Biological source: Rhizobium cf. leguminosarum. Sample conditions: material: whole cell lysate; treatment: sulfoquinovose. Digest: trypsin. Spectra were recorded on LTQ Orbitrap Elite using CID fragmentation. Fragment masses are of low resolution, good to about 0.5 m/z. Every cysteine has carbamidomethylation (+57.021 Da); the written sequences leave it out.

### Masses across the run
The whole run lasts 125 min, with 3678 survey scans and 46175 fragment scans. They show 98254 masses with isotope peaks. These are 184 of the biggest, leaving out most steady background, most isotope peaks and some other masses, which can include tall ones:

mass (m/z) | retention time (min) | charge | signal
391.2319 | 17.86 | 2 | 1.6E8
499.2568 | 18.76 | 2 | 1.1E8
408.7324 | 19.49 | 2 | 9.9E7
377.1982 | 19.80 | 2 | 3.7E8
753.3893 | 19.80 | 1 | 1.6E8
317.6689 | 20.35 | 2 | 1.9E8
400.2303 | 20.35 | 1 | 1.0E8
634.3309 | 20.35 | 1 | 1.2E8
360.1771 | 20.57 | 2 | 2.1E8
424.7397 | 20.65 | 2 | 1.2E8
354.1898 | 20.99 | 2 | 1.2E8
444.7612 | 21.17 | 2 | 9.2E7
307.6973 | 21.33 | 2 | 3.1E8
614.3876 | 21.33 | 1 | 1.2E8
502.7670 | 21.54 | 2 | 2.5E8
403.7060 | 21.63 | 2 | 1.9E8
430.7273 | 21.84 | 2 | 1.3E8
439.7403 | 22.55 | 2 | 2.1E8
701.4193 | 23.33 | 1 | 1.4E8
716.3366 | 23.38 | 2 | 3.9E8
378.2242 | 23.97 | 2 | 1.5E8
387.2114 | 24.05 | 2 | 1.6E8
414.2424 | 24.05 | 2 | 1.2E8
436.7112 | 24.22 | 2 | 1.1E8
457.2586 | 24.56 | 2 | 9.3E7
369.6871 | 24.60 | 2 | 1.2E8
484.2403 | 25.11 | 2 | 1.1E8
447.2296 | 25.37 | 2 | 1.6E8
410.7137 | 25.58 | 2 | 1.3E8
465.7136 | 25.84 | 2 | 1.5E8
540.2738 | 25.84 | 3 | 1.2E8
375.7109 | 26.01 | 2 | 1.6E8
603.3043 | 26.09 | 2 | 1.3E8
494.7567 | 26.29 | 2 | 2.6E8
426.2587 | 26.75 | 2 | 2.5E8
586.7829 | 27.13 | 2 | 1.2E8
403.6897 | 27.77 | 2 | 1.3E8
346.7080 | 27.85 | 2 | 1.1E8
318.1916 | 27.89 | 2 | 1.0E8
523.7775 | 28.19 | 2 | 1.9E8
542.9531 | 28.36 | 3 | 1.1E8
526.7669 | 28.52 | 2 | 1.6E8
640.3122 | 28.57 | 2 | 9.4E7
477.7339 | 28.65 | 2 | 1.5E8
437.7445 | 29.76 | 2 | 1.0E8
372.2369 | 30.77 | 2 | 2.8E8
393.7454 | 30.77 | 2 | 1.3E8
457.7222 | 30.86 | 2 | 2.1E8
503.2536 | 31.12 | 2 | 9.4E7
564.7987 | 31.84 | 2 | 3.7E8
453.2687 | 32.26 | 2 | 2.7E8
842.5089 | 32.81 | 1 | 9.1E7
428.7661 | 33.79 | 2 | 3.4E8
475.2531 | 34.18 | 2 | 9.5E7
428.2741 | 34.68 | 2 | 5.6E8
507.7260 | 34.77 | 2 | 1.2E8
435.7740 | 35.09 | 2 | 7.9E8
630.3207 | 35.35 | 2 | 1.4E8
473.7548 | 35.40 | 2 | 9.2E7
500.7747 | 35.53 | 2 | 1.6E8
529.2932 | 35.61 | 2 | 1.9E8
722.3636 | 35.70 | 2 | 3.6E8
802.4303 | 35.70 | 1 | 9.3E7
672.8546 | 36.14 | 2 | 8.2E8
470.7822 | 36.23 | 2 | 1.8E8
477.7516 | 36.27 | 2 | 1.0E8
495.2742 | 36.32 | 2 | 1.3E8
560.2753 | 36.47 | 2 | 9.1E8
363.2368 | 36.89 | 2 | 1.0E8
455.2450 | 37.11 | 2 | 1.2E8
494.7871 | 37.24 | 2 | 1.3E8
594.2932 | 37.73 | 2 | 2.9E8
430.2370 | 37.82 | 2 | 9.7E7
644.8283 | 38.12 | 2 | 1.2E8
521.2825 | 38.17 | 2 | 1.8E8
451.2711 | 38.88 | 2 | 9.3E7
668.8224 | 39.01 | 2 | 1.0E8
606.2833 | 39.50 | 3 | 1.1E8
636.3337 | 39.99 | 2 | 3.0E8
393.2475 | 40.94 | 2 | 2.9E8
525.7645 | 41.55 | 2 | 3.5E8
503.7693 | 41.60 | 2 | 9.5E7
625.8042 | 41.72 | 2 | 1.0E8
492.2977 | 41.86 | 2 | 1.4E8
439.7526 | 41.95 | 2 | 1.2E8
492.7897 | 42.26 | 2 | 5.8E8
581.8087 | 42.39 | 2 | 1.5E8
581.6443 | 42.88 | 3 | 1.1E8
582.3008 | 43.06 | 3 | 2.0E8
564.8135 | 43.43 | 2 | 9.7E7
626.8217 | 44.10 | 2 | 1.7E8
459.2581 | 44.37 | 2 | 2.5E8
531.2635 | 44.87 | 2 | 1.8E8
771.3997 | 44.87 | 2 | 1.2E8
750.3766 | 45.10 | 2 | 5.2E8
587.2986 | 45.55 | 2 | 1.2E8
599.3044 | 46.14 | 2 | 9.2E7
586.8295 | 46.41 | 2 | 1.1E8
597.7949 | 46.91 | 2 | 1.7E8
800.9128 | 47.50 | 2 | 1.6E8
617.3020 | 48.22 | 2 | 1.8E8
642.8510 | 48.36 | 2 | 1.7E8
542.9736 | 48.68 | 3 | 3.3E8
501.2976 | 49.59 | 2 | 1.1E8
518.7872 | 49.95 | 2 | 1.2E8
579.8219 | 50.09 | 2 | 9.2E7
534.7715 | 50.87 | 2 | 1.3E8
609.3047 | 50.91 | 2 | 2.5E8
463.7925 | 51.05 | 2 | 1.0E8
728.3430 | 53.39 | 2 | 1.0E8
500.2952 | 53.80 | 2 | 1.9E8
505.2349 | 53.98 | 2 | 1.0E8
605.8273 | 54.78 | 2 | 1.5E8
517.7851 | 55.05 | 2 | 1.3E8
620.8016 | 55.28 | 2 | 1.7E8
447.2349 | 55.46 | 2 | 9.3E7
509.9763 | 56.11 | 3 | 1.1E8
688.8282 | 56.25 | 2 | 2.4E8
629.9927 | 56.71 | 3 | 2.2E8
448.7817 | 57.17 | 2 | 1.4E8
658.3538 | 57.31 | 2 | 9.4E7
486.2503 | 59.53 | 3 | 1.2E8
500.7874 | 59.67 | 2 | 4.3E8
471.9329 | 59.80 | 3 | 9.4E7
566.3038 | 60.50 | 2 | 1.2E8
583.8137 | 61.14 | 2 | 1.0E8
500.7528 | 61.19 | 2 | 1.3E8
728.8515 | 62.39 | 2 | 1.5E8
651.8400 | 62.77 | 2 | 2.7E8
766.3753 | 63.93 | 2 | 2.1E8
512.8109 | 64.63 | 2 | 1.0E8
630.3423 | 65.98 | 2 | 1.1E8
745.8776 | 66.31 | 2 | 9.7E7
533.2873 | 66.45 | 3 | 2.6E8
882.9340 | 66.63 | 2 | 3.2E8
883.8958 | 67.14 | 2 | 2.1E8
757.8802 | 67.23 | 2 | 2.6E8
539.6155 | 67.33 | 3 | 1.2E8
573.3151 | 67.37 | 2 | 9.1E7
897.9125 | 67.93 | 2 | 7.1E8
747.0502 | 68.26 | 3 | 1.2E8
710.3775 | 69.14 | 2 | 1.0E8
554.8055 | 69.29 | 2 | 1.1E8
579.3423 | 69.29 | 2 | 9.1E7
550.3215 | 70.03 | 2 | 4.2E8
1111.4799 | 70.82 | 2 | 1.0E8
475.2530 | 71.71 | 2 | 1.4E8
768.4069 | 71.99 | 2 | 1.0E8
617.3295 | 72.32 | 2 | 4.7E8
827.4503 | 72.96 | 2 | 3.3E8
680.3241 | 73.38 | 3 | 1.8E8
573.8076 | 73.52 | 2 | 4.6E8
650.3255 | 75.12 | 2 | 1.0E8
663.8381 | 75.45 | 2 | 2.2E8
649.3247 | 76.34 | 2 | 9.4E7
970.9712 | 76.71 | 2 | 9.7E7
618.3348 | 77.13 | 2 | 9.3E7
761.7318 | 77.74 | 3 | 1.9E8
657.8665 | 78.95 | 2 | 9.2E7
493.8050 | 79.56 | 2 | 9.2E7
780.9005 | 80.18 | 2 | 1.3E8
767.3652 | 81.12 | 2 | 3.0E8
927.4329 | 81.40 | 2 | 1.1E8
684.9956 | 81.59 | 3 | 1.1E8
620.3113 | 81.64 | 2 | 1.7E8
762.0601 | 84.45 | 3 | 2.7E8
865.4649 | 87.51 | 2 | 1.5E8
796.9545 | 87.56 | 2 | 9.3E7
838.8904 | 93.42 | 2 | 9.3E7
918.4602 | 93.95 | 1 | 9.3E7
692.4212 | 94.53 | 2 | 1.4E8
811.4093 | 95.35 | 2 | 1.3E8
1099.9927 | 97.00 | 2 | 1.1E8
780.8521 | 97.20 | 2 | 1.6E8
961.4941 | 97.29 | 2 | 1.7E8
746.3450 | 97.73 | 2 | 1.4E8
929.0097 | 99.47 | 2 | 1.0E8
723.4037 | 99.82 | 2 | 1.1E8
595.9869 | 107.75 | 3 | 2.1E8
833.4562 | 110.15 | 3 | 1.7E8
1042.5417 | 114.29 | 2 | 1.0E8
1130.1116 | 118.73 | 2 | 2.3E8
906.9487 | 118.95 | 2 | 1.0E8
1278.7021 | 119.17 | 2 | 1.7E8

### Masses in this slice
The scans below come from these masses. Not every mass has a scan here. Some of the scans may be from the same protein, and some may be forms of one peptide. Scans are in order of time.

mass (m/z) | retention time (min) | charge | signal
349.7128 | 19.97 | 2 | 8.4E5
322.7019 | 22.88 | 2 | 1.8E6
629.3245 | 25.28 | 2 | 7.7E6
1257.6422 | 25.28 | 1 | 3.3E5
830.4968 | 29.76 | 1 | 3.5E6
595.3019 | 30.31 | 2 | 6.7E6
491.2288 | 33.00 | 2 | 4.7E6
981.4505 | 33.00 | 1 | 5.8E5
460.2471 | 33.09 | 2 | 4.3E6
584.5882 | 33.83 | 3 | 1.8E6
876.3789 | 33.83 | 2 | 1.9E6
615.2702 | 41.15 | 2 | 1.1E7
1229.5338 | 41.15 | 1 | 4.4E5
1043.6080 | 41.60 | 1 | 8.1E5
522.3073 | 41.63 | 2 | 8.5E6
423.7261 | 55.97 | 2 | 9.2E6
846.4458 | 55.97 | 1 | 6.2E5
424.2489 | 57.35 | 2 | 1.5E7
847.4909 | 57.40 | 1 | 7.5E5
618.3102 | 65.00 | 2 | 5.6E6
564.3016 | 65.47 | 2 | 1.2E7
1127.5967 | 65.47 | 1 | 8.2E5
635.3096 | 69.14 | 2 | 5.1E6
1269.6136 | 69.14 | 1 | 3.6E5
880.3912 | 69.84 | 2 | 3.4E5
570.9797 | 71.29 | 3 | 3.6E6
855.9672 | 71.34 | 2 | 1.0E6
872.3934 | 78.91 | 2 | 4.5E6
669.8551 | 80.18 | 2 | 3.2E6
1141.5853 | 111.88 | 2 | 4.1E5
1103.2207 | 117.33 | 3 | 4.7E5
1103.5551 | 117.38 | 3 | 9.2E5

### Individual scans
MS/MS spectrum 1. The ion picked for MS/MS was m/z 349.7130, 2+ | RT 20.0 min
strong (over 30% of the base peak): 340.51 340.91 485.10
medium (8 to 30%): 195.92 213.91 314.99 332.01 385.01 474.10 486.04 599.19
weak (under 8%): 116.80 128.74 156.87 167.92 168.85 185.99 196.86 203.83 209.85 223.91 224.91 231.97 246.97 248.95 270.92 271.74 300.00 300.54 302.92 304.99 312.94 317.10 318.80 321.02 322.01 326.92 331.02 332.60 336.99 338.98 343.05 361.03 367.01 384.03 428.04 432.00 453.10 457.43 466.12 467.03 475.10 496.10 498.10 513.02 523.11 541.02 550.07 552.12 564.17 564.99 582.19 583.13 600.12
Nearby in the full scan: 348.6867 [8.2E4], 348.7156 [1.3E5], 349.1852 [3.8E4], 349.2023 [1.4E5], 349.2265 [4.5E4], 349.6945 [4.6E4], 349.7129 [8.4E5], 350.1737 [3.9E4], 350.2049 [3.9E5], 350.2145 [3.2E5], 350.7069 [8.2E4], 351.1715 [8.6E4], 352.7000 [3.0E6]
Peptide call: VNGLPAK 55%
Annotation:
- b2-H2O, 195.92
- b2, 213.91
- y3, 314.99
- p-H2O++, 340.91
- b4-NH3, 367.01
- b4, 384.03
- y5, 485.10
- y5 iso1, 486.04
- y6-NH3, 582.19
- y6-NH3 iso1, 583.13
- y6, 599.19
- y6 iso1, 600.12

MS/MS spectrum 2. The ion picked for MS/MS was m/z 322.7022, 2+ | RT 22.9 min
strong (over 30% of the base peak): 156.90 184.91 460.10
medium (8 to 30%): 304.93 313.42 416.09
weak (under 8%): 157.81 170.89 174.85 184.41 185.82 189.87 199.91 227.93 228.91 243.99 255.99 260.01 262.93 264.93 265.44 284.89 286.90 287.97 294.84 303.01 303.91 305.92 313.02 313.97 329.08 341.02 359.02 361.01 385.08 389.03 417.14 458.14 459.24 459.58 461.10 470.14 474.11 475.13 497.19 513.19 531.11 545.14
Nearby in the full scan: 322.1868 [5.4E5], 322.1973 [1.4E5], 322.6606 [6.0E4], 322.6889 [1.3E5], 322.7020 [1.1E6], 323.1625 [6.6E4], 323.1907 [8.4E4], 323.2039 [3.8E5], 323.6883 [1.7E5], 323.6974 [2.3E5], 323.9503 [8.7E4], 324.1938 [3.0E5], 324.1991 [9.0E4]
Peptide call: no confident match

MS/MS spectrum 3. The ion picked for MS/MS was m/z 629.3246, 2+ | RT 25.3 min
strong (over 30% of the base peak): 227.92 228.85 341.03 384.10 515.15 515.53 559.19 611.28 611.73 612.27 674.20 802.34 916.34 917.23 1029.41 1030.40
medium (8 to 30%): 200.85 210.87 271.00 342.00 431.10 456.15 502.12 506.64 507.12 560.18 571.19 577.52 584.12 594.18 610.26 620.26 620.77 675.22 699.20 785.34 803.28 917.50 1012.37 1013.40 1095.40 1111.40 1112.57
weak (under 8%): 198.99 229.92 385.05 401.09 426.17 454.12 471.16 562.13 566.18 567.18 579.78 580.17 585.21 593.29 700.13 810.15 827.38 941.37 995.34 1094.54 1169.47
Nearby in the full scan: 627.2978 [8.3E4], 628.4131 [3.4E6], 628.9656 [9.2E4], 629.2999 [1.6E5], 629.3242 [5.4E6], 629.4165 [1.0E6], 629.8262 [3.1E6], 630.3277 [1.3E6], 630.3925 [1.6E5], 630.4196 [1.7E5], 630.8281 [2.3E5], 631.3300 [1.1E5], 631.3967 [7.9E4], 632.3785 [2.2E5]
Peptide call: VEINQDGANAVK 99%
Annotation:
- a2, 200.85
- b2-H2O, 210.87
- b2, 228.85
- y4, 431.10
- b4, 456.15
- y5, 502.12
- y10++, 515.15
- y6, 559.19
- y6 iso1, 560.18
- b5-H2O, 566.18
- b5-NH3, 567.18
- y11++, 579.78
- b5, 584.12
- b5 iso1, 585.21
- p-H2O++, 620.26
- y7, 674.20
- y7 iso1, 675.22
- b6, 699.20
- b6 iso1, 700.13
- y8-NH3, 785.34
- y8, 802.34
- y8 iso1, 803.28
- b8-NH3, 810.15
- b8, 827.38
- y9, 916.34
- y9 iso1, 917.23
- b9, 941.37
- b10-NH3, 995.34
- b10, 1012.37
- b10 iso1, 1013.40
- y10, 1029.41
- y10 iso1, 1030.40
- b11, 1111.40
- b11 iso1, 1112.57

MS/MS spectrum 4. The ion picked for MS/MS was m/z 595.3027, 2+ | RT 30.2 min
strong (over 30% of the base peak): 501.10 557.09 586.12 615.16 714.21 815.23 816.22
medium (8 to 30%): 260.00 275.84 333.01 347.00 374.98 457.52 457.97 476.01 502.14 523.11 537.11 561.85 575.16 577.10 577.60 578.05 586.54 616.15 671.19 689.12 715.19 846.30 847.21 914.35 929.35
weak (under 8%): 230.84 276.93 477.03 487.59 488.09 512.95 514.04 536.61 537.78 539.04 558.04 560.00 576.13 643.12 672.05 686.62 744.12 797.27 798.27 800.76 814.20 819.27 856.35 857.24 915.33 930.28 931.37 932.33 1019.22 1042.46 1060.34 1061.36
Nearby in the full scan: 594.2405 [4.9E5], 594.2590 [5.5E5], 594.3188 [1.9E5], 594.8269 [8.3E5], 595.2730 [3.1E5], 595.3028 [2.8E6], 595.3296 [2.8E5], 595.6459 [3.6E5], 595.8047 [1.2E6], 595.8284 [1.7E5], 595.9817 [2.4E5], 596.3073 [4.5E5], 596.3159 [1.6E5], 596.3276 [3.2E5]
Peptide call: SGMVTVNPAGTR 99%
Annotation:
- b3, 275.84
- y3, 333.01
- a4, 347.00
- b4, 374.98
- y9++, 457.52
- b5-H2O, 457.97
- b5, 476.01
- b5 iso1, 477.03
- y5, 501.10
- y5 iso1, 502.14
- y10++, 523.11
- b6-H2O, 557.09
- b6-H2O iso1, 558.04
- b6, 575.16
- b6 iso1, 576.13
- p-H2O++, 586.12
- y6, 615.16
- y6 iso1, 616.15
- b7-H2O, 671.19
- b7, 689.12
- y7, 714.21
- y7 iso1, 715.19
- y8-H2O, 797.27
- y8-NH3, 798.27
- y8, 815.23
- y8 iso1, 816.22
- b9, 857.24
- y9, 914.35
- y9 iso1, 915.33

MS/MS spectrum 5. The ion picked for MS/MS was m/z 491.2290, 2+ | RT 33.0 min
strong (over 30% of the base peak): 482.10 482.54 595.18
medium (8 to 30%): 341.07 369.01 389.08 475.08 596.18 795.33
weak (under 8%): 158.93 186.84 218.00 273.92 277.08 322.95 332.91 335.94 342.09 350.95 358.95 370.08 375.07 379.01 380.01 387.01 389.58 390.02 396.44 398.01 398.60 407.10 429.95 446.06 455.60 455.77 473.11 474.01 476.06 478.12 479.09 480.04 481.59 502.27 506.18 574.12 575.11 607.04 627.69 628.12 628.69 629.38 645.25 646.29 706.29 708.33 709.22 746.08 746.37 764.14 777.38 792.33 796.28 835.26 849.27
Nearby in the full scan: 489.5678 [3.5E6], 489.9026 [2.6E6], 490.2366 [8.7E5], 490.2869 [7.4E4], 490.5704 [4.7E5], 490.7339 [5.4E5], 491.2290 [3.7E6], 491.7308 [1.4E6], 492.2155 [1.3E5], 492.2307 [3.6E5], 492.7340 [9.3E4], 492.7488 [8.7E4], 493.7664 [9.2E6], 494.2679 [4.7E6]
Peptide call: ADSIDFDAK 99%
Annotation:
- b2, 186.84
- y2, 218.00
- b3, 273.92
- y3, 332.91
- b4-H2O, 369.01
- b4-H2O iso1, 370.08
- b4, 387.01
- y7-H2O++, 389.08
- y7++, 398.01
- y4, 480.04
- p-H2O++, 482.10
- y5, 595.18
- y5 iso1, 596.18
- y6, 708.33
- y6 iso1, 709.22
- b7-H2O, 746.08
- b7, 764.14
- y7, 795.33
- y7 iso1, 796.28

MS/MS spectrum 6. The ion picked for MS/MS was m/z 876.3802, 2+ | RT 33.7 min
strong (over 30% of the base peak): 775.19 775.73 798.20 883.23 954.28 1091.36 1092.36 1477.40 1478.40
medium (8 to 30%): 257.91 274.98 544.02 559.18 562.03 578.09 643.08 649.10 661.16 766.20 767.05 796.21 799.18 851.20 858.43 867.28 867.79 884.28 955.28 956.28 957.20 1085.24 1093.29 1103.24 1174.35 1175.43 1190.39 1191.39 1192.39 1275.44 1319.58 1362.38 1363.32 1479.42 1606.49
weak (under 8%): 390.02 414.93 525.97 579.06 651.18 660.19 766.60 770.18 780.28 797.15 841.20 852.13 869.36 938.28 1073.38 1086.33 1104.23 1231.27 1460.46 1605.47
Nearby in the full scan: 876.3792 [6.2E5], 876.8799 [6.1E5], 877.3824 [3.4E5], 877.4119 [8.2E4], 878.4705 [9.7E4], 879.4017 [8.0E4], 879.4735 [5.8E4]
Peptide call: SDTEEVHASFAGMDQK 99%
Annotation:
- y2-NH3, 257.91
- y2, 274.98
- y3, 390.02
- b4-H2O, 414.93
- b5-H2O, 544.02
- b5, 562.03
- y5, 578.09
- y5 iso1, 579.06
- b6-H2O, 643.08
- y6, 649.10
- y12-H2O++, 651.18
- y12++, 660.19
- b6, 661.16
- y14-H2O++, 766.20
- a7, 770.18
- y14++, 775.19
- b7-H2O, 780.28
- y7, 796.21
- y7 iso1, 797.15
- b7, 798.20
- b7 iso1, 799.18
- a8, 841.20
- b8-H2O, 851.20
- b8-H2O iso1, 852.13
- p-H2O++, 867.28
- b8, 869.36
- y8, 883.23
- y8 iso1, 884.28
- b9-H2O, 938.28
- y9, 954.28
- y9 iso1, 955.28
- b9, 956.28
- b9 iso1, 957.20
- y10-H2O, 1073.38
- b10-H2O, 1085.24
- y10, 1091.36
- y10 iso1, 1092.36
- b10, 1103.24
- b10 iso1, 1104.23
- b11, 1174.35
- b11 iso1, 1175.43
- y11, 1190.39
- y11 iso1, 1191.39
- b12, 1231.27
- y12, 1319.58
- b13, 1362.38
- b13 iso1, 1363.32
- b14-NH3, 1460.46
- b14, 1477.40
- b14 iso1, 1478.40
- b15, 1605.47
- b15 iso1, 1606.49

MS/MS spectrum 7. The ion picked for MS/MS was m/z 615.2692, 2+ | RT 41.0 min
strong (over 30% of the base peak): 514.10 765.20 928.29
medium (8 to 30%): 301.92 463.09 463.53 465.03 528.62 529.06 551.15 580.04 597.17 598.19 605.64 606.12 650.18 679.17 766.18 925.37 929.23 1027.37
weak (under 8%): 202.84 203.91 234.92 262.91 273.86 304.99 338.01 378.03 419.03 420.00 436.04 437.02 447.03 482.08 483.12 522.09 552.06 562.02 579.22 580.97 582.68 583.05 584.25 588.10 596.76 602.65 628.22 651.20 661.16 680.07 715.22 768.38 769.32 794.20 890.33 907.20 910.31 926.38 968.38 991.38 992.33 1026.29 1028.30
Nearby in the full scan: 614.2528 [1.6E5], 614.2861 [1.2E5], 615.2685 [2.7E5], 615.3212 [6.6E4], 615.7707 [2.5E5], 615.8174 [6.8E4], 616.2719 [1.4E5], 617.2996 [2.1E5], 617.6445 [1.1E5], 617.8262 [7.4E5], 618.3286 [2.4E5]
Peptide call: SDVYDVDMTGK 99%
Annotation:
- b2, 202.84
- b3, 301.92
- y3, 304.99
- y4-NH3, 419.03
- y4, 436.04
- b4-H2O, 447.03
- b4, 465.03
- y9++, 514.10
- y5, 551.15
- b5-H2O, 562.02
- b5, 580.04
- b5 iso1, 580.97
- p-H2O++, 606.12
- y6, 650.18
- b6-H2O, 661.16
- b6, 679.17
- b6 iso1, 680.07
- y7, 765.20
- y7 iso1, 766.18
- b7, 794.20
- b8-H2O, 907.20
- y8-H2O, 910.31
- b8, 925.37
- b8 iso1, 926.38
- y8, 928.29
- y8 iso1, 929.23
- b9, 1026.29
- y9, 1027.37
- y9 iso1, 1028.30

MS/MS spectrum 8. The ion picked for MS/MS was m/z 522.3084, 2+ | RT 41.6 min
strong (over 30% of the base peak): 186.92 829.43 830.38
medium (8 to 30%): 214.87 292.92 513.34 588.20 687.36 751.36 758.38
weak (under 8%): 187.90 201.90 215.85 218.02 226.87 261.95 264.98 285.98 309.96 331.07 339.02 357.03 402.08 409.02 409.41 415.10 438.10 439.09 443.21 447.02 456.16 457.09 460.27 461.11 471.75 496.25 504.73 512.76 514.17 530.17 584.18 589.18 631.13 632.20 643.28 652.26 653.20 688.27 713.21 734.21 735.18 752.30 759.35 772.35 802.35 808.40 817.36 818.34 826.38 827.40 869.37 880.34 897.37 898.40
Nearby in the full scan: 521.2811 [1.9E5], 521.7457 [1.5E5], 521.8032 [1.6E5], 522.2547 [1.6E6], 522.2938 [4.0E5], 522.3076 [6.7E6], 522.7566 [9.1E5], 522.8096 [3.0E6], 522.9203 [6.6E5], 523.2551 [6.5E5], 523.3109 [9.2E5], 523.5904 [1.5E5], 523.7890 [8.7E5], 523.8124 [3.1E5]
Peptide call: TIAAVQELAK 99%
Annotation:
- a2, 186.92
- b2, 214.87
- y2, 218.02
- b3, 285.98
- y3, 331.07
- b4-H2O, 339.02
- b4, 357.03
- b5-H2O, 438.10
- b5-H2O iso1, 439.09
- y4-NH3, 443.21
- b5, 456.16
- b5 iso1, 457.09
- y4, 460.27
- y4 iso1, 461.11
- p-H2O++, 513.34
- b6, 584.18
- y5, 588.20
- y5 iso1, 589.18
- y6, 687.36
- y6 iso1, 688.27
- y7, 758.38
- y7 iso1, 759.35
- b8-H2O, 808.40
- b8, 826.38
- b8 iso1, 827.40
- y8, 829.43
- y8 iso1, 830.38
- b9-NH3, 880.34
- b9, 897.37
- b9 iso1, 898.40

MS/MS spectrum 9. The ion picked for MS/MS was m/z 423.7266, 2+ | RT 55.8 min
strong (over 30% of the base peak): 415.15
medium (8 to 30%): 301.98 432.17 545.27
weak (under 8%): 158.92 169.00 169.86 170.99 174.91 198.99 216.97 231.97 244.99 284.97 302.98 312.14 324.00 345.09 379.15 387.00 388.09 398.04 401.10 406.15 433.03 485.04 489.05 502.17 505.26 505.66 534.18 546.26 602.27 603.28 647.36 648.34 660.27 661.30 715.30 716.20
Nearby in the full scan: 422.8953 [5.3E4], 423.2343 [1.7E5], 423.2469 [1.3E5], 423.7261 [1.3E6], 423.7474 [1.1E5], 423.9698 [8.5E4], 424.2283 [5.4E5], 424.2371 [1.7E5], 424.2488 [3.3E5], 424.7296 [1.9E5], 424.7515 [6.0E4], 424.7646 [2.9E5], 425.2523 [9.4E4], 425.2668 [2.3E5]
Peptide call: WDISIGR 99%
Annotation:
- y1, 174.91
- y2, 231.97
- b2-NH3, 284.97
- b2, 301.98
- y3, 345.09
- y4, 432.17
- y4 iso1, 433.03
- y5, 545.27
- y5 iso1, 546.26
- y6, 660.27
- y6 iso1, 661.30

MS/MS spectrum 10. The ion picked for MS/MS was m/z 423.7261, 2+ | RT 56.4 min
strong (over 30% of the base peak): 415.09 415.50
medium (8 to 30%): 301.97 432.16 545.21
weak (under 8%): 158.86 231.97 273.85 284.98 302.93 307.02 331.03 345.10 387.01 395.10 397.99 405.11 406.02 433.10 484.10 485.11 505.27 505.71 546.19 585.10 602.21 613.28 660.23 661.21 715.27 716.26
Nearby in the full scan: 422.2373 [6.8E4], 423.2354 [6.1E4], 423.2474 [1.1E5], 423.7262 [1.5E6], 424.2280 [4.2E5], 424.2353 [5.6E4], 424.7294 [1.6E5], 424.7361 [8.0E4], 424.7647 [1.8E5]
The same precursor as scan 9. The peaks in common include scan 9's b2, y2, y4, y5 and y6.
Peptide call: WDISIGR 99%
Annotation:
- y2, 231.97
- b2-NH3, 284.98
- b2, 301.97
- p-NH3++, 415.50
- y4, 432.16
- y4 iso1, 433.10
- y5, 545.21
- y5 iso1, 546.19
- y6, 660.23
- y6 iso1, 661.21

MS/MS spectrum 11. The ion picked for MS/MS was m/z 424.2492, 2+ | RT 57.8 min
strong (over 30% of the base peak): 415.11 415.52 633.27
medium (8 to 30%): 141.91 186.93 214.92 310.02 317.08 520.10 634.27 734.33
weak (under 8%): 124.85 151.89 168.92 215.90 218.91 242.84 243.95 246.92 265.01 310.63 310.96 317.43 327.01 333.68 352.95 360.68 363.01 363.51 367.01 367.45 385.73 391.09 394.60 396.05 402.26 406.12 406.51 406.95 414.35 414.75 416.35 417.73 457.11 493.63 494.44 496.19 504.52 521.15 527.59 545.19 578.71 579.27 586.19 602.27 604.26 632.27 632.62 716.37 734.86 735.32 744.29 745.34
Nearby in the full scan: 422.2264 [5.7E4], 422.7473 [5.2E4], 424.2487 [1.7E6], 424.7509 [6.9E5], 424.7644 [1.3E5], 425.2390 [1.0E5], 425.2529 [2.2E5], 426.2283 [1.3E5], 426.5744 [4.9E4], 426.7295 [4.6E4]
Peptide call: LTIEFPK 95%
Annotation:
- a2, 186.93
- b2, 214.92
- y2, 243.95
- b3-H2O, 310.02
- y5++, 317.08
- y3, 391.09
- p-H2O++, 415.11
- b4, 457.11
- y4, 520.10
- y4 iso1, 521.15
- b5-H2O, 586.19
- y5, 633.27
- y5 iso1, 634.27
- y6, 734.33

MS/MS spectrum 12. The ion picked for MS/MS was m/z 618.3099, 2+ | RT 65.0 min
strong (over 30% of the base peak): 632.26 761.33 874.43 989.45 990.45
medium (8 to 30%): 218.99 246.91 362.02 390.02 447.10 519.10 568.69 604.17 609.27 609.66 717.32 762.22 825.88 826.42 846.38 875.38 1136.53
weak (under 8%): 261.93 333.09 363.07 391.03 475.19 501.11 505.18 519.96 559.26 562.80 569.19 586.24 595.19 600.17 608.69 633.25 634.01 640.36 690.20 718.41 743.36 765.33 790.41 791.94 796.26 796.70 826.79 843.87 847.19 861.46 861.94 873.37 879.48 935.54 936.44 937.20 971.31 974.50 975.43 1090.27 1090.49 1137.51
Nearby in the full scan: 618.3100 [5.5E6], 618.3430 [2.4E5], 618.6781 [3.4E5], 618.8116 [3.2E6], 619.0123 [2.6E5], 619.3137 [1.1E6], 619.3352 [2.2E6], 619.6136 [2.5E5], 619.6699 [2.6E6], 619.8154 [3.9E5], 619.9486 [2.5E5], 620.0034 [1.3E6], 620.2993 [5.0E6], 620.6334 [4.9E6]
Peptide call: VFDLELEGADK 99%
Annotation:
- a2, 218.99
- b2, 246.91
- y3, 333.09
- b3, 362.02
- b3 iso1, 363.07
- y4, 390.02
- y4 iso1, 391.03
- a4, 447.10
- b4, 475.19
- y5-H2O, 501.11
- y5, 519.10
- y5 iso1, 519.96
- y10++, 568.69
- b5-H2O, 586.24
- b5, 604.17
- p-H2O++, 609.27
- y6, 632.26
- y6 iso1, 633.25
- b6, 717.32
- b6 iso1, 718.41
- y7-H2O, 743.36
- y7, 761.33
- y7 iso1, 762.22
- b7, 846.38
- b7 iso1, 847.19
- y8, 874.43
- y8 iso1, 875.38
- y9-H2O, 971.31
- b9, 974.50
- b9 iso1, 975.43
- y9, 989.45
- y9 iso1, 990.45
- y10, 1136.53
- y10 iso1, 1137.51

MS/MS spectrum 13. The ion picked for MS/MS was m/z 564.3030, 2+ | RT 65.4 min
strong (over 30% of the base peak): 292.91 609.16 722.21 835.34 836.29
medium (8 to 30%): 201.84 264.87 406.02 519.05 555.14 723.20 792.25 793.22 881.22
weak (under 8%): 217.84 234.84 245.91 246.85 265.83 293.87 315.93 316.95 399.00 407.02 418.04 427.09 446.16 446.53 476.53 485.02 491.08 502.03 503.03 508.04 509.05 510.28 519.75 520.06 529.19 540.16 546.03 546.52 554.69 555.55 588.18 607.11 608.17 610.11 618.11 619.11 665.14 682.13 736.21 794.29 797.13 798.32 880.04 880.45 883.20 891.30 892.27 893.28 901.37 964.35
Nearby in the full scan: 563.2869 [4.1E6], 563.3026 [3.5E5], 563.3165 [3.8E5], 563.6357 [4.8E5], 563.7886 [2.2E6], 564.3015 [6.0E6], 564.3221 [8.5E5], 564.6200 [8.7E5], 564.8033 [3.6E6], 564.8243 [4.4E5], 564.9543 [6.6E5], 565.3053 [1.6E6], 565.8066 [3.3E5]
Peptide call: YEIIYDLAK 99%
Annotation:
- a2, 264.87
- b2, 292.91
- b3, 406.02
- b3 iso1, 407.02
- y4, 446.16
- b4, 519.05
- p-H2O++, 555.14
- y5, 609.16
- y5 iso1, 610.11
- b5, 682.13
- y6, 722.21
- y6 iso1, 723.20
- b6, 797.13
- b6 iso1, 798.32
- y7, 835.34
- y7 iso1, 836.29
- b7-H2O, 892.27
- b7-H2O iso1, 893.28
- y8, 964.35

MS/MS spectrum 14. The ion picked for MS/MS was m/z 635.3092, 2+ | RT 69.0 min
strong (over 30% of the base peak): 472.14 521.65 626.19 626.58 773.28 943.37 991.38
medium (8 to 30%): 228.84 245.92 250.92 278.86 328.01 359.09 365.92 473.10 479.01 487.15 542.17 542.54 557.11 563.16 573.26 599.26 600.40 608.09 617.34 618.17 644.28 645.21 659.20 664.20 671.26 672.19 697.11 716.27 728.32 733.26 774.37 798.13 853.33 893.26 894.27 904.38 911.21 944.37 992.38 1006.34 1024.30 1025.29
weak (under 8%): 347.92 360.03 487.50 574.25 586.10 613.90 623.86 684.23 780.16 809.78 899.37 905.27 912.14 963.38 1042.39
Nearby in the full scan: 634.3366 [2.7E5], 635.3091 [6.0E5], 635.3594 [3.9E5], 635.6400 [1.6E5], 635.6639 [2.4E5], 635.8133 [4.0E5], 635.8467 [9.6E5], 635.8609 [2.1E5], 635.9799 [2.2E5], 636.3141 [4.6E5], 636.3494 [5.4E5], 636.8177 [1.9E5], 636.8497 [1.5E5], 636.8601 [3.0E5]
Peptide call: DYSMEATILAR 99%
Annotation:
- y2, 245.92
- a2, 250.92
- b2, 278.86
- b3-H2O, 347.92
- y3, 359.09
- y3 iso1, 360.03
- b3, 365.92
- y4, 472.14
- y4 iso1, 473.10
- b4-H2O, 479.01
- y5, 573.26
- y5 iso1, 574.25
- b5-H2O, 608.09
- p-H2O++, 626.19
- y6, 644.28
- y6 iso1, 645.21
- b6, 697.11
- y7, 773.28
- y7 iso1, 774.37
- b7-H2O, 780.16
- b7, 798.13
- b8-H2O, 893.26
- b8-H2O iso1, 894.27
- y8, 904.38
- y8 iso1, 905.27
- b8, 911.21
- b8 iso1, 912.14
- y9, 991.38
- y9 iso1, 992.38
- b9-H2O, 1006.34
- b9, 1024.30

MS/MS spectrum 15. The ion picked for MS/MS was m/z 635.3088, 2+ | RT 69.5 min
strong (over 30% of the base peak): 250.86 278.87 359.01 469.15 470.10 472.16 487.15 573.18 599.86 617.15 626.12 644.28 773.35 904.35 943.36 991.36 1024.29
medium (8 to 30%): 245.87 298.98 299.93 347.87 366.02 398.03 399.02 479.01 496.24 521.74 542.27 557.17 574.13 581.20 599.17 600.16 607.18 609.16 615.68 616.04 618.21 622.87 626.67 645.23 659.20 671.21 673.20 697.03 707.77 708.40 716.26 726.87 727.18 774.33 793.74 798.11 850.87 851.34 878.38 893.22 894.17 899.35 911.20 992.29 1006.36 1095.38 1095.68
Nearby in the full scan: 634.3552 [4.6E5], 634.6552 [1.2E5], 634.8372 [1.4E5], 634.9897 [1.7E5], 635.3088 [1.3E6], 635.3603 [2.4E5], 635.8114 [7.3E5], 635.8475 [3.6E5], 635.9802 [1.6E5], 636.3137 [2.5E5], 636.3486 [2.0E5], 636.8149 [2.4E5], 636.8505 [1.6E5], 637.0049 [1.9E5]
The same precursor as scan 14. Shared peaks include that scan's y2, y3, y4, y5, y6, y7, y8 and y9.
Peptide call: DYSMEATILAR 99%
Annotation:
- y2, 245.87
- a2, 250.86
- b2, 278.87
- y3, 359.01
- b3, 366.02
- y4, 472.16
- b4-H2O, 479.01
- y9++, 496.24
- y5, 573.18
- y5 iso1, 574.13
- p-H2O++, 626.12
- y6, 644.28
- y6 iso1, 645.23
- b6, 697.03
- y7, 773.35
- y7 iso1, 774.33
- b7, 798.11
- b8-H2O, 893.22
- b8-H2O iso1, 894.17
- y8, 904.35
- b8, 911.20
- y9, 991.36
- y9 iso1, 992.29
- b9-H2O, 1006.36
- b9, 1024.29
- b10, 1095.38

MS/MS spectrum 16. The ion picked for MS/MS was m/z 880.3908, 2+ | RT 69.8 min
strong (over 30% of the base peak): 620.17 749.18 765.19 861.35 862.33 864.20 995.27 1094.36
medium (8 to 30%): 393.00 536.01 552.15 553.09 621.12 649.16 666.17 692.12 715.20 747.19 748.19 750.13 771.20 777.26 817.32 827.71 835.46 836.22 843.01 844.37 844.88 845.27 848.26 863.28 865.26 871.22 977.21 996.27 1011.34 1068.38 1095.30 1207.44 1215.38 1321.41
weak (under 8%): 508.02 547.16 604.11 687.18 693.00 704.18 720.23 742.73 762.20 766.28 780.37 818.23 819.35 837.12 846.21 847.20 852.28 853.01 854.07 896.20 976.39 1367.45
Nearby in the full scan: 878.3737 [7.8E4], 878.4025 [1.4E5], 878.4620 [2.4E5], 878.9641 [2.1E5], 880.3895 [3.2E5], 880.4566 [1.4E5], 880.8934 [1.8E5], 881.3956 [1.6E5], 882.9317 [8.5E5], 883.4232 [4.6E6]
Peptide call: AFGYNLVMDGPSDAM(ox)R 99%
Annotation:
- y3, 393.00
- y4, 508.02
- b5-NH3, 536.01
- b5, 553.09
- y11++, 604.11
- b6-NH3, 649.16
- b6, 666.17
- y6, 692.12
- y6 iso1, 693.00
- y13++, 742.73
- b7-H2O, 747.19
- b7-NH3, 748.19
- y7, 749.18
- y7 iso1, 750.13
- y14-H2O++, 762.20
- b7, 765.19
- b7 iso1, 766.28
- y14++, 771.20
- y15++, 845.27
- y8, 864.20
- y8 iso1, 865.26
- p-H2O++, 871.22
- b8, 896.20
- y9-H2O, 977.21
- y9, 995.27
- y9 iso1, 996.27
- b9, 1011.34
- b10, 1068.38
- y10, 1094.36
- y10 iso1, 1095.30
- y11, 1207.44
- y12, 1321.41
- b13, 1367.45

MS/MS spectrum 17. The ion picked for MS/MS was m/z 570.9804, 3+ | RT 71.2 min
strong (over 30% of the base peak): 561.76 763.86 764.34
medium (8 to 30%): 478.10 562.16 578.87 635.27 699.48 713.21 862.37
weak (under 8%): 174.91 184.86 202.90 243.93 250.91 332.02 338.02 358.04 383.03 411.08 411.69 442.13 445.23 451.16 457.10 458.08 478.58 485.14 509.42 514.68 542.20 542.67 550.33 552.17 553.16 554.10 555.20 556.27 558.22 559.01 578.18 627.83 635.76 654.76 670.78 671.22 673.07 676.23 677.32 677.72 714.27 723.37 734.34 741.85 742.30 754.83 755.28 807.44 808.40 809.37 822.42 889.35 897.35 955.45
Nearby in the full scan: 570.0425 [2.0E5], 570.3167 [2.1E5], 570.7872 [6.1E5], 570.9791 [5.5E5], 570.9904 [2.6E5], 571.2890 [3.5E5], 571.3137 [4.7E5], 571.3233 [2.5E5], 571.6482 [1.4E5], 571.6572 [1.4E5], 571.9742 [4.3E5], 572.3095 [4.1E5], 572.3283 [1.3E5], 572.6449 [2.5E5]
Peptide call: AIEGALGALGFSGVGHVR 99%
Annotation:
- b5, 442.13
- b6, 555.20
- y12++, 578.87
- y13++, 635.27
- y15++, 699.48
- y16++, 763.86

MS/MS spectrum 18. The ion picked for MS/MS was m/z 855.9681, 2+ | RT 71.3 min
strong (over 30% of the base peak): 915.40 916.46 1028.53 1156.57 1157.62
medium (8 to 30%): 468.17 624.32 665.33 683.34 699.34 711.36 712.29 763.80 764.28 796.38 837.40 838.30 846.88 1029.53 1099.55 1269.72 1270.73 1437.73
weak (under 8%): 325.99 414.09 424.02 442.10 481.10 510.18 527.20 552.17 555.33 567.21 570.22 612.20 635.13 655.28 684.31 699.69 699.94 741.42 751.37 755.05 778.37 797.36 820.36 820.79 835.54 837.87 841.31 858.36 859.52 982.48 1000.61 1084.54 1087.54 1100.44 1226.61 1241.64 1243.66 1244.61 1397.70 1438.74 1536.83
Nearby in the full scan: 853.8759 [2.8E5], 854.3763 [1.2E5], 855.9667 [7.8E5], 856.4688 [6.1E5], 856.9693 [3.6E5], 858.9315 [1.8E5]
Same neutral mass as scan 17, at another charge and at about the same time. The peaks in common include that scan's b5, b6, y15++ and y16++.
Peptide call: AIEGALGALGFSGVGHVR 99%
Annotation:
- b5, 442.10
- y4, 468.17
- a6, 527.20
- b6, 555.33
- y5, 567.21
- b7, 612.20
- y6, 624.32
- a8, 655.28
- b8-H2O, 665.33
- b8, 683.34
- b8 iso1, 684.31
- y15++, 699.34
- y7, 711.36
- y7 iso1, 712.29
- y16++, 763.80
- b9-H2O, 778.37
- b9, 796.38
- b9 iso1, 797.36
- y17++, 820.36
- b10-H2O, 835.54
- y8-NH3, 841.31
- p-H2O++, 846.88
- y8, 858.36
- y9, 915.40
- y9 iso1, 916.46
- b11-H2O, 982.48
- b11, 1000.61
- y10, 1028.53
- y10 iso1, 1029.53
- b12, 1087.54
- y11, 1099.55
- y11 iso1, 1100.44
- y12, 1156.57
- y12 iso1, 1157.62
- b14-NH3, 1226.61
- b14, 1243.66
- b14 iso1, 1244.61
- y13, 1269.72
- y13 iso1, 1270.73
- y15, 1397.70
- b16, 1437.73
- b16 iso1, 1438.74
- b17, 1536.83

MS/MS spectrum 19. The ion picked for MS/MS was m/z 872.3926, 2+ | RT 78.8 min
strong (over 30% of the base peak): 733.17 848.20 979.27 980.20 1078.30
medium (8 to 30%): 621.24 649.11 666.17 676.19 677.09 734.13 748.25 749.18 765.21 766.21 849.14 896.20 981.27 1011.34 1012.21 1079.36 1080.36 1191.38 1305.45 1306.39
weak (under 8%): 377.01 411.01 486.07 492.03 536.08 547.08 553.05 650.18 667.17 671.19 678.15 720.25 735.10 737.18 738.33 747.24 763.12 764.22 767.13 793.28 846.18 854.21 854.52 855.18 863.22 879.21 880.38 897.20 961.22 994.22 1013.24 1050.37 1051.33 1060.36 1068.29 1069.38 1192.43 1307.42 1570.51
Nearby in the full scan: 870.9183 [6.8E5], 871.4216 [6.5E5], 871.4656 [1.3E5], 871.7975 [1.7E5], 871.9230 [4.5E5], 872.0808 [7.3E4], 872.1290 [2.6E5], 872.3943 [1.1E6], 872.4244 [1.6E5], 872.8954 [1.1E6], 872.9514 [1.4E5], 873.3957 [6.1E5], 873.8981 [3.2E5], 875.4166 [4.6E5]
Compared with scan 16, this peptide measures about 16.00 Da lighter. The peaks in common include that scan's b5, b6, b7, b8, b9 and b10. Moved by the same mass: scan 16's y3 to 377.01, y4 to 492.03, y6 to 676.19, y7 to 733.17, y8 to 848.20.
Peptide call: AFGYNLVMDGPSDAMR 99%
Annotation:
- y3, 377.01
- a4, 411.01
- y4, 492.03
- b5-NH3, 536.08
- b5, 553.05
- b6-NH3, 649.11
- b6-NH3 iso1, 650.18
- b6, 666.17
- b6 iso1, 667.17
- y6, 676.19
- y6 iso1, 677.09
- y7, 733.17
- y7 iso1, 734.13
- a7, 737.18
- b7-H2O, 747.24
- b7-NH3, 748.25
- y14++, 763.12
- b7, 765.21
- b7 iso1, 766.21
- y8, 848.20
- y8 iso1, 849.14
- p-H2O++, 863.22
- b8-NH3, 879.21
- b8-NH3 iso1, 880.38
- b8, 896.20
- b8 iso1, 897.20
- y9-H2O, 961.22
- y9, 979.27
- y9 iso1, 980.20
- b9-NH3, 994.22
- b9, 1011.34
- b9 iso1, 1012.21
- b10-H2O, 1050.37
- y10-H2O, 1060.36
- b10, 1068.29
- b10 iso1, 1069.38
- y10, 1078.30
- y10 iso1, 1079.36
- y11, 1191.38
- y11 iso1, 1192.43
- y12, 1305.45
- y12 iso1, 1306.39

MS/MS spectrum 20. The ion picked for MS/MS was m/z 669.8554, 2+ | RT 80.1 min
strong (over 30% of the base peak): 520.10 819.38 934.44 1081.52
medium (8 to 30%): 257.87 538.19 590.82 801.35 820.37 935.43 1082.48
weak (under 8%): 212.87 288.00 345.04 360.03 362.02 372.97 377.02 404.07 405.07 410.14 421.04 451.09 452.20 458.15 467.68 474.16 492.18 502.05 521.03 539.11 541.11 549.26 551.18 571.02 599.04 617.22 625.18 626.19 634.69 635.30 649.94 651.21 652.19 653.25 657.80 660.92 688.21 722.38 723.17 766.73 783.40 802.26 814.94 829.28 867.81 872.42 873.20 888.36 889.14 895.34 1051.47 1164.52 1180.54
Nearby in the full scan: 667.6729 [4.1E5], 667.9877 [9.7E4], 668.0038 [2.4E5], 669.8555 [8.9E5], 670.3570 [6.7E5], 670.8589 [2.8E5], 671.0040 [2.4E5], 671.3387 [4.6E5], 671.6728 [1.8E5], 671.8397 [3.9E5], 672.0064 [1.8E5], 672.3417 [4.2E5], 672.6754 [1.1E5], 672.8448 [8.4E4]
Peptide call: TGVFDPAISYLR 99%
Annotation:
- b3, 257.87
- a4, 377.02
- b4, 405.07
- y7++, 410.14
- y3, 451.09
- y3 iso1, 452.20
- a5, 492.18
- b5-H2O, 502.05
- b5, 520.10
- b5 iso1, 521.03
- y4, 538.19
- y4 iso1, 539.11
- y9++, 541.11
- y10++, 590.82
- y5, 651.21
- p-H2O++, 660.92
- b7, 688.21
- y6, 722.38
- b8, 801.35
- y7, 819.38
- y7 iso1, 820.37
- b9, 888.36
- y8, 934.44
- y8 iso1, 935.43
- y9, 1081.52
- y9 iso1, 1082.48

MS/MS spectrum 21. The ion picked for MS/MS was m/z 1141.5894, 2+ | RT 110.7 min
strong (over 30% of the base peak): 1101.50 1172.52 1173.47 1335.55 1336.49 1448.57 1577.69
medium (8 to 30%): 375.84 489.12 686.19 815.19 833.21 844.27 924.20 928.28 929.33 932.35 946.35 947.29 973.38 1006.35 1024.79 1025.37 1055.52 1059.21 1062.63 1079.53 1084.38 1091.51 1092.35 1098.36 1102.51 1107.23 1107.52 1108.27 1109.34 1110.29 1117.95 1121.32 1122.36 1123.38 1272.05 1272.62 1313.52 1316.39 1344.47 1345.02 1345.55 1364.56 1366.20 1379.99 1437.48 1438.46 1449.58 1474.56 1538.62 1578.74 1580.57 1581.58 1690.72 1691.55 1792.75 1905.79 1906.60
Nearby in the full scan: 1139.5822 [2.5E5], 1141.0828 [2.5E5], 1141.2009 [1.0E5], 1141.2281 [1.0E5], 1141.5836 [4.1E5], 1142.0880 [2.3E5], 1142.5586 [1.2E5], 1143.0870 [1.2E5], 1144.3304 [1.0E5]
Peptide call: no peptide assigned

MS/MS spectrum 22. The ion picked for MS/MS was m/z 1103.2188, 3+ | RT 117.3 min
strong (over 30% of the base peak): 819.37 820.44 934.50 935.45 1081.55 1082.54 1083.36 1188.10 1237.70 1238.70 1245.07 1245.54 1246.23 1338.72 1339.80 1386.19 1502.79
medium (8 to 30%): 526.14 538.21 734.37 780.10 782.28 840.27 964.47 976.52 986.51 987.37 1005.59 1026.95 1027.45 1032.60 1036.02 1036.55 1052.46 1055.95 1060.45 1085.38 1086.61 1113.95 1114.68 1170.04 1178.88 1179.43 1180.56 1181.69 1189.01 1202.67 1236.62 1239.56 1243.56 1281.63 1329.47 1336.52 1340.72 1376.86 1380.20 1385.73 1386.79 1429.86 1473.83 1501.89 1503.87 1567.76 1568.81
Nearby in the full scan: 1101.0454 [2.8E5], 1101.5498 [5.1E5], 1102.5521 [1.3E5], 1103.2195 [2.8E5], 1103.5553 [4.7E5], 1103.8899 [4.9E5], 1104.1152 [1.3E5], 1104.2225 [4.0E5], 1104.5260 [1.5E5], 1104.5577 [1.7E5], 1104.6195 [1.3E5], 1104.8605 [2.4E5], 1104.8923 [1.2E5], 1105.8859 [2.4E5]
Against scan 20, the neutral mass is about 1968.94 Da heavier. Recurring here: that scan's y4, y7, y8 and y9.
Peptide call: GPDQKPTDFSYSIASLVYTGVFDPAISYLR 90%
Annotation:
- b5, 526.14
- y4, 538.21
- y7, 819.37
- y8, 934.50
- y8 iso1, 935.45
- b18-H2O++, 976.52
- b9, 986.51
- b19-H2O++, 1026.95
- b19++, 1036.02
- y9, 1081.55
- y9 iso1, 1082.54
- b21++, 1113.95
- y10, 1180.56
- y11, 1237.70
- y11 iso1, 1238.70
- b23++, 1245.54
- b25++, 1329.47
- y12, 1338.72
- y12 iso1, 1339.80
- b26-H2O++, 1376.86
- b26++, 1385.73
- y13 or b28-H2O++, 1501.89
- b29++, 1567.76

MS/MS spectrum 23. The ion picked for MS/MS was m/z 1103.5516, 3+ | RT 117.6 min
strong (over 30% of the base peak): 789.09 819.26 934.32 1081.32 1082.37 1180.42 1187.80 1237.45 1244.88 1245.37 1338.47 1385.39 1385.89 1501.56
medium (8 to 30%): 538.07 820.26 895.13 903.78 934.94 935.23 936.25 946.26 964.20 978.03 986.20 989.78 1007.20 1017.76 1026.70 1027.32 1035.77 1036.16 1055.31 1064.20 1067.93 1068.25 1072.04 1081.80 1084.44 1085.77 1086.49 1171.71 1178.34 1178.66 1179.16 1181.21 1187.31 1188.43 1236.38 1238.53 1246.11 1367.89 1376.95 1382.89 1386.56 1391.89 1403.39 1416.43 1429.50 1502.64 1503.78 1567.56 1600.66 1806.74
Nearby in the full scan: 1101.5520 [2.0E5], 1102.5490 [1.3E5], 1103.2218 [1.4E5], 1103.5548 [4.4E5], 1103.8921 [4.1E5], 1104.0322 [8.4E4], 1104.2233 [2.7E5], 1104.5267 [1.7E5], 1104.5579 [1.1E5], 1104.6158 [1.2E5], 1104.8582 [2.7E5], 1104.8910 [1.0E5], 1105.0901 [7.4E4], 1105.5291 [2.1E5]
Peptide call: GPDQKPTDFSYSIASLVYTGVFDPAISYLR with an M+1 precursor 98%
Annotation:
- y4, 538.07
- y7, 819.26
- y7 iso1, 820.26
- b17++, 903.78
- y8, 934.32
- y17++, 936.25
- b9, 986.20
- b19++, 1035.77
- b10-H2O or b20-H2O++, 1055.31
- b20++, 1064.20
- y9, 1081.32
- y10, 1180.42
- b22++, 1187.80
- b11, 1236.38
- y11, 1237.45
- y11 iso1, 1238.53
- b23++, 1244.88
- y12, 1338.47
- b26-NH3++ or b26-H2O++, 1376.95
- b26++, 1385.89
- y25++, 1391.89
- b27++, 1429.50
- y13, 1501.56
- y13 iso1, 1502.64
- b29++, 1567.56
- y14, 1600.66
- b17, 1806.74

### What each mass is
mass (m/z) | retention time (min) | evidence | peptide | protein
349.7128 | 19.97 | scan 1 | VNGLPAK (uncertain) | DUF2125 domain-containing protein (A0A7Y2R6D1), if the peptide is right
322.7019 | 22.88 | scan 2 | not assigned | -
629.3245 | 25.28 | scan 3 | VEINQDGANAVK | DUF2125 domain-containing protein (A0A7Y2R6D1)
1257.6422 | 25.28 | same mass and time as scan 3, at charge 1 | VEINQDGANAVK | DUF2125 domain-containing protein (A0A7Y2R6D1)
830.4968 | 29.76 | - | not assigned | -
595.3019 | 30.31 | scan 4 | SGMVTVNPAGTR | DUF2125 domain-containing protein (A0A7Y2R6D1)
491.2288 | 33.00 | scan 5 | ADSIDFDAK | DUF2125 domain-containing protein (A0A7Y2R6D1)
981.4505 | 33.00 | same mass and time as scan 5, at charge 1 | ADSIDFDAK | DUF2125 domain-containing protein (A0A7Y2R6D1)
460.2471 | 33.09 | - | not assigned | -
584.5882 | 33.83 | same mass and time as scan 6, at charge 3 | SDTEEVHASFAGMDQK | DUF2125 domain-containing protein (A0A7Y2R6D1)
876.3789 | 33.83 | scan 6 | SDTEEVHASFAGMDQK | DUF2125 domain-containing protein (A0A7Y2R6D1)
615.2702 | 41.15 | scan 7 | SDVYDVDMTGK | DUF2125 domain-containing protein (A0A7Y2R6D1)
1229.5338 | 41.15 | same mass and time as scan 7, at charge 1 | SDVYDVDMTGK | DUF2125 domain-containing protein (A0A7Y2R6D1)
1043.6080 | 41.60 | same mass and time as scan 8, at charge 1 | TIAAVQELAK | DUF2125 domain-containing protein (A0A7Y2R6D1)
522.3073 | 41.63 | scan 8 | TIAAVQELAK | DUF2125 domain-containing protein (A0A7Y2R6D1)
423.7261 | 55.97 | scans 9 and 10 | WDISIGR | DUF2125 domain-containing protein (A0A7Y2R6D1)
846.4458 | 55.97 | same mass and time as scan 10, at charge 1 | WDISIGR | DUF2125 domain-containing protein (A0A7Y2R6D1)
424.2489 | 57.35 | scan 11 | LTIEFPK | DUF2125 domain-containing protein (A0A7Y2R6D1)
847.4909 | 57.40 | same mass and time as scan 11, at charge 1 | LTIEFPK | DUF2125 domain-containing protein (A0A7Y2R6D1)
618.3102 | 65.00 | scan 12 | VFDLELEGADK | purS
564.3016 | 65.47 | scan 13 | YEIIYDLAK | DUF2125 domain-containing protein (A0A7Y2R6D1)
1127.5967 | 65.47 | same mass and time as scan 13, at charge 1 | YEIIYDLAK | DUF2125 domain-containing protein (A0A7Y2R6D1)
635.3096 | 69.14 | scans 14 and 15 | DYSMEATILAR | DUF2125 domain-containing protein (A0A7Y2R6D1)
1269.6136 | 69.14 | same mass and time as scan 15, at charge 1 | DYSMEATILAR | DUF2125 domain-containing protein (A0A7Y2R6D1)
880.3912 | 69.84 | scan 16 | AFGYNLVMDGPSDAM(ox)R | DUF2125 domain-containing protein (A0A7Y2R6D1)
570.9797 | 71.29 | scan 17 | AIEGALGALGFSGVGHVR | purS
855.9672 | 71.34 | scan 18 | AIEGALGALGFSGVGHVR | purS
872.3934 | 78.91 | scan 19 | AFGYNLVMDGPSDAMR | DUF2125 domain-containing protein (A0A7Y2R6D1)
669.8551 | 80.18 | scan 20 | TGVFDPAISYLR | DUF2125 domain-containing protein (A0A7Y2R6D1)
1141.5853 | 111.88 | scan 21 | not assigned | -
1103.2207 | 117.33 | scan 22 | GPDQKPTDFSYSIASLVYTGVFDPAISYLR | DUF2125 domain-containing protein (A0A7Y2R6D1)
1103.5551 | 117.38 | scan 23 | GPDQKPTDFSYSIASLVYTGVFDPAISYLR with an M+1 precursor | DUF2125 domain-containing protein (A0A7Y2R6D1)

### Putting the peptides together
- Scans 3, 4, 5, 6, 7, 8, 9, 10, 11, 13, 14, 15, 16, 19, 20, 22 and 23: 13 peptides of DUF2125 domain-containing protein (HLI17_18250, A0A7Y2R6D1, Rhizobium laguerreae). These scans cover residues 23-34, 48-68, 114-143, 158-173, 213-221, 290-305, 379-385, 390-400, 410-420, 425-434 and 463-469 of its 491 residues. Scan 1 may belong here too.
- Scans 12, 17 and 18: 2 peptides of Phosphoribosylformylglycinamidine synthase subunit PurS (purS, A0A154IBA1, Rhizobium leguminosarum). These scans cover residues 21-38 and 42-52 of its 80 residues.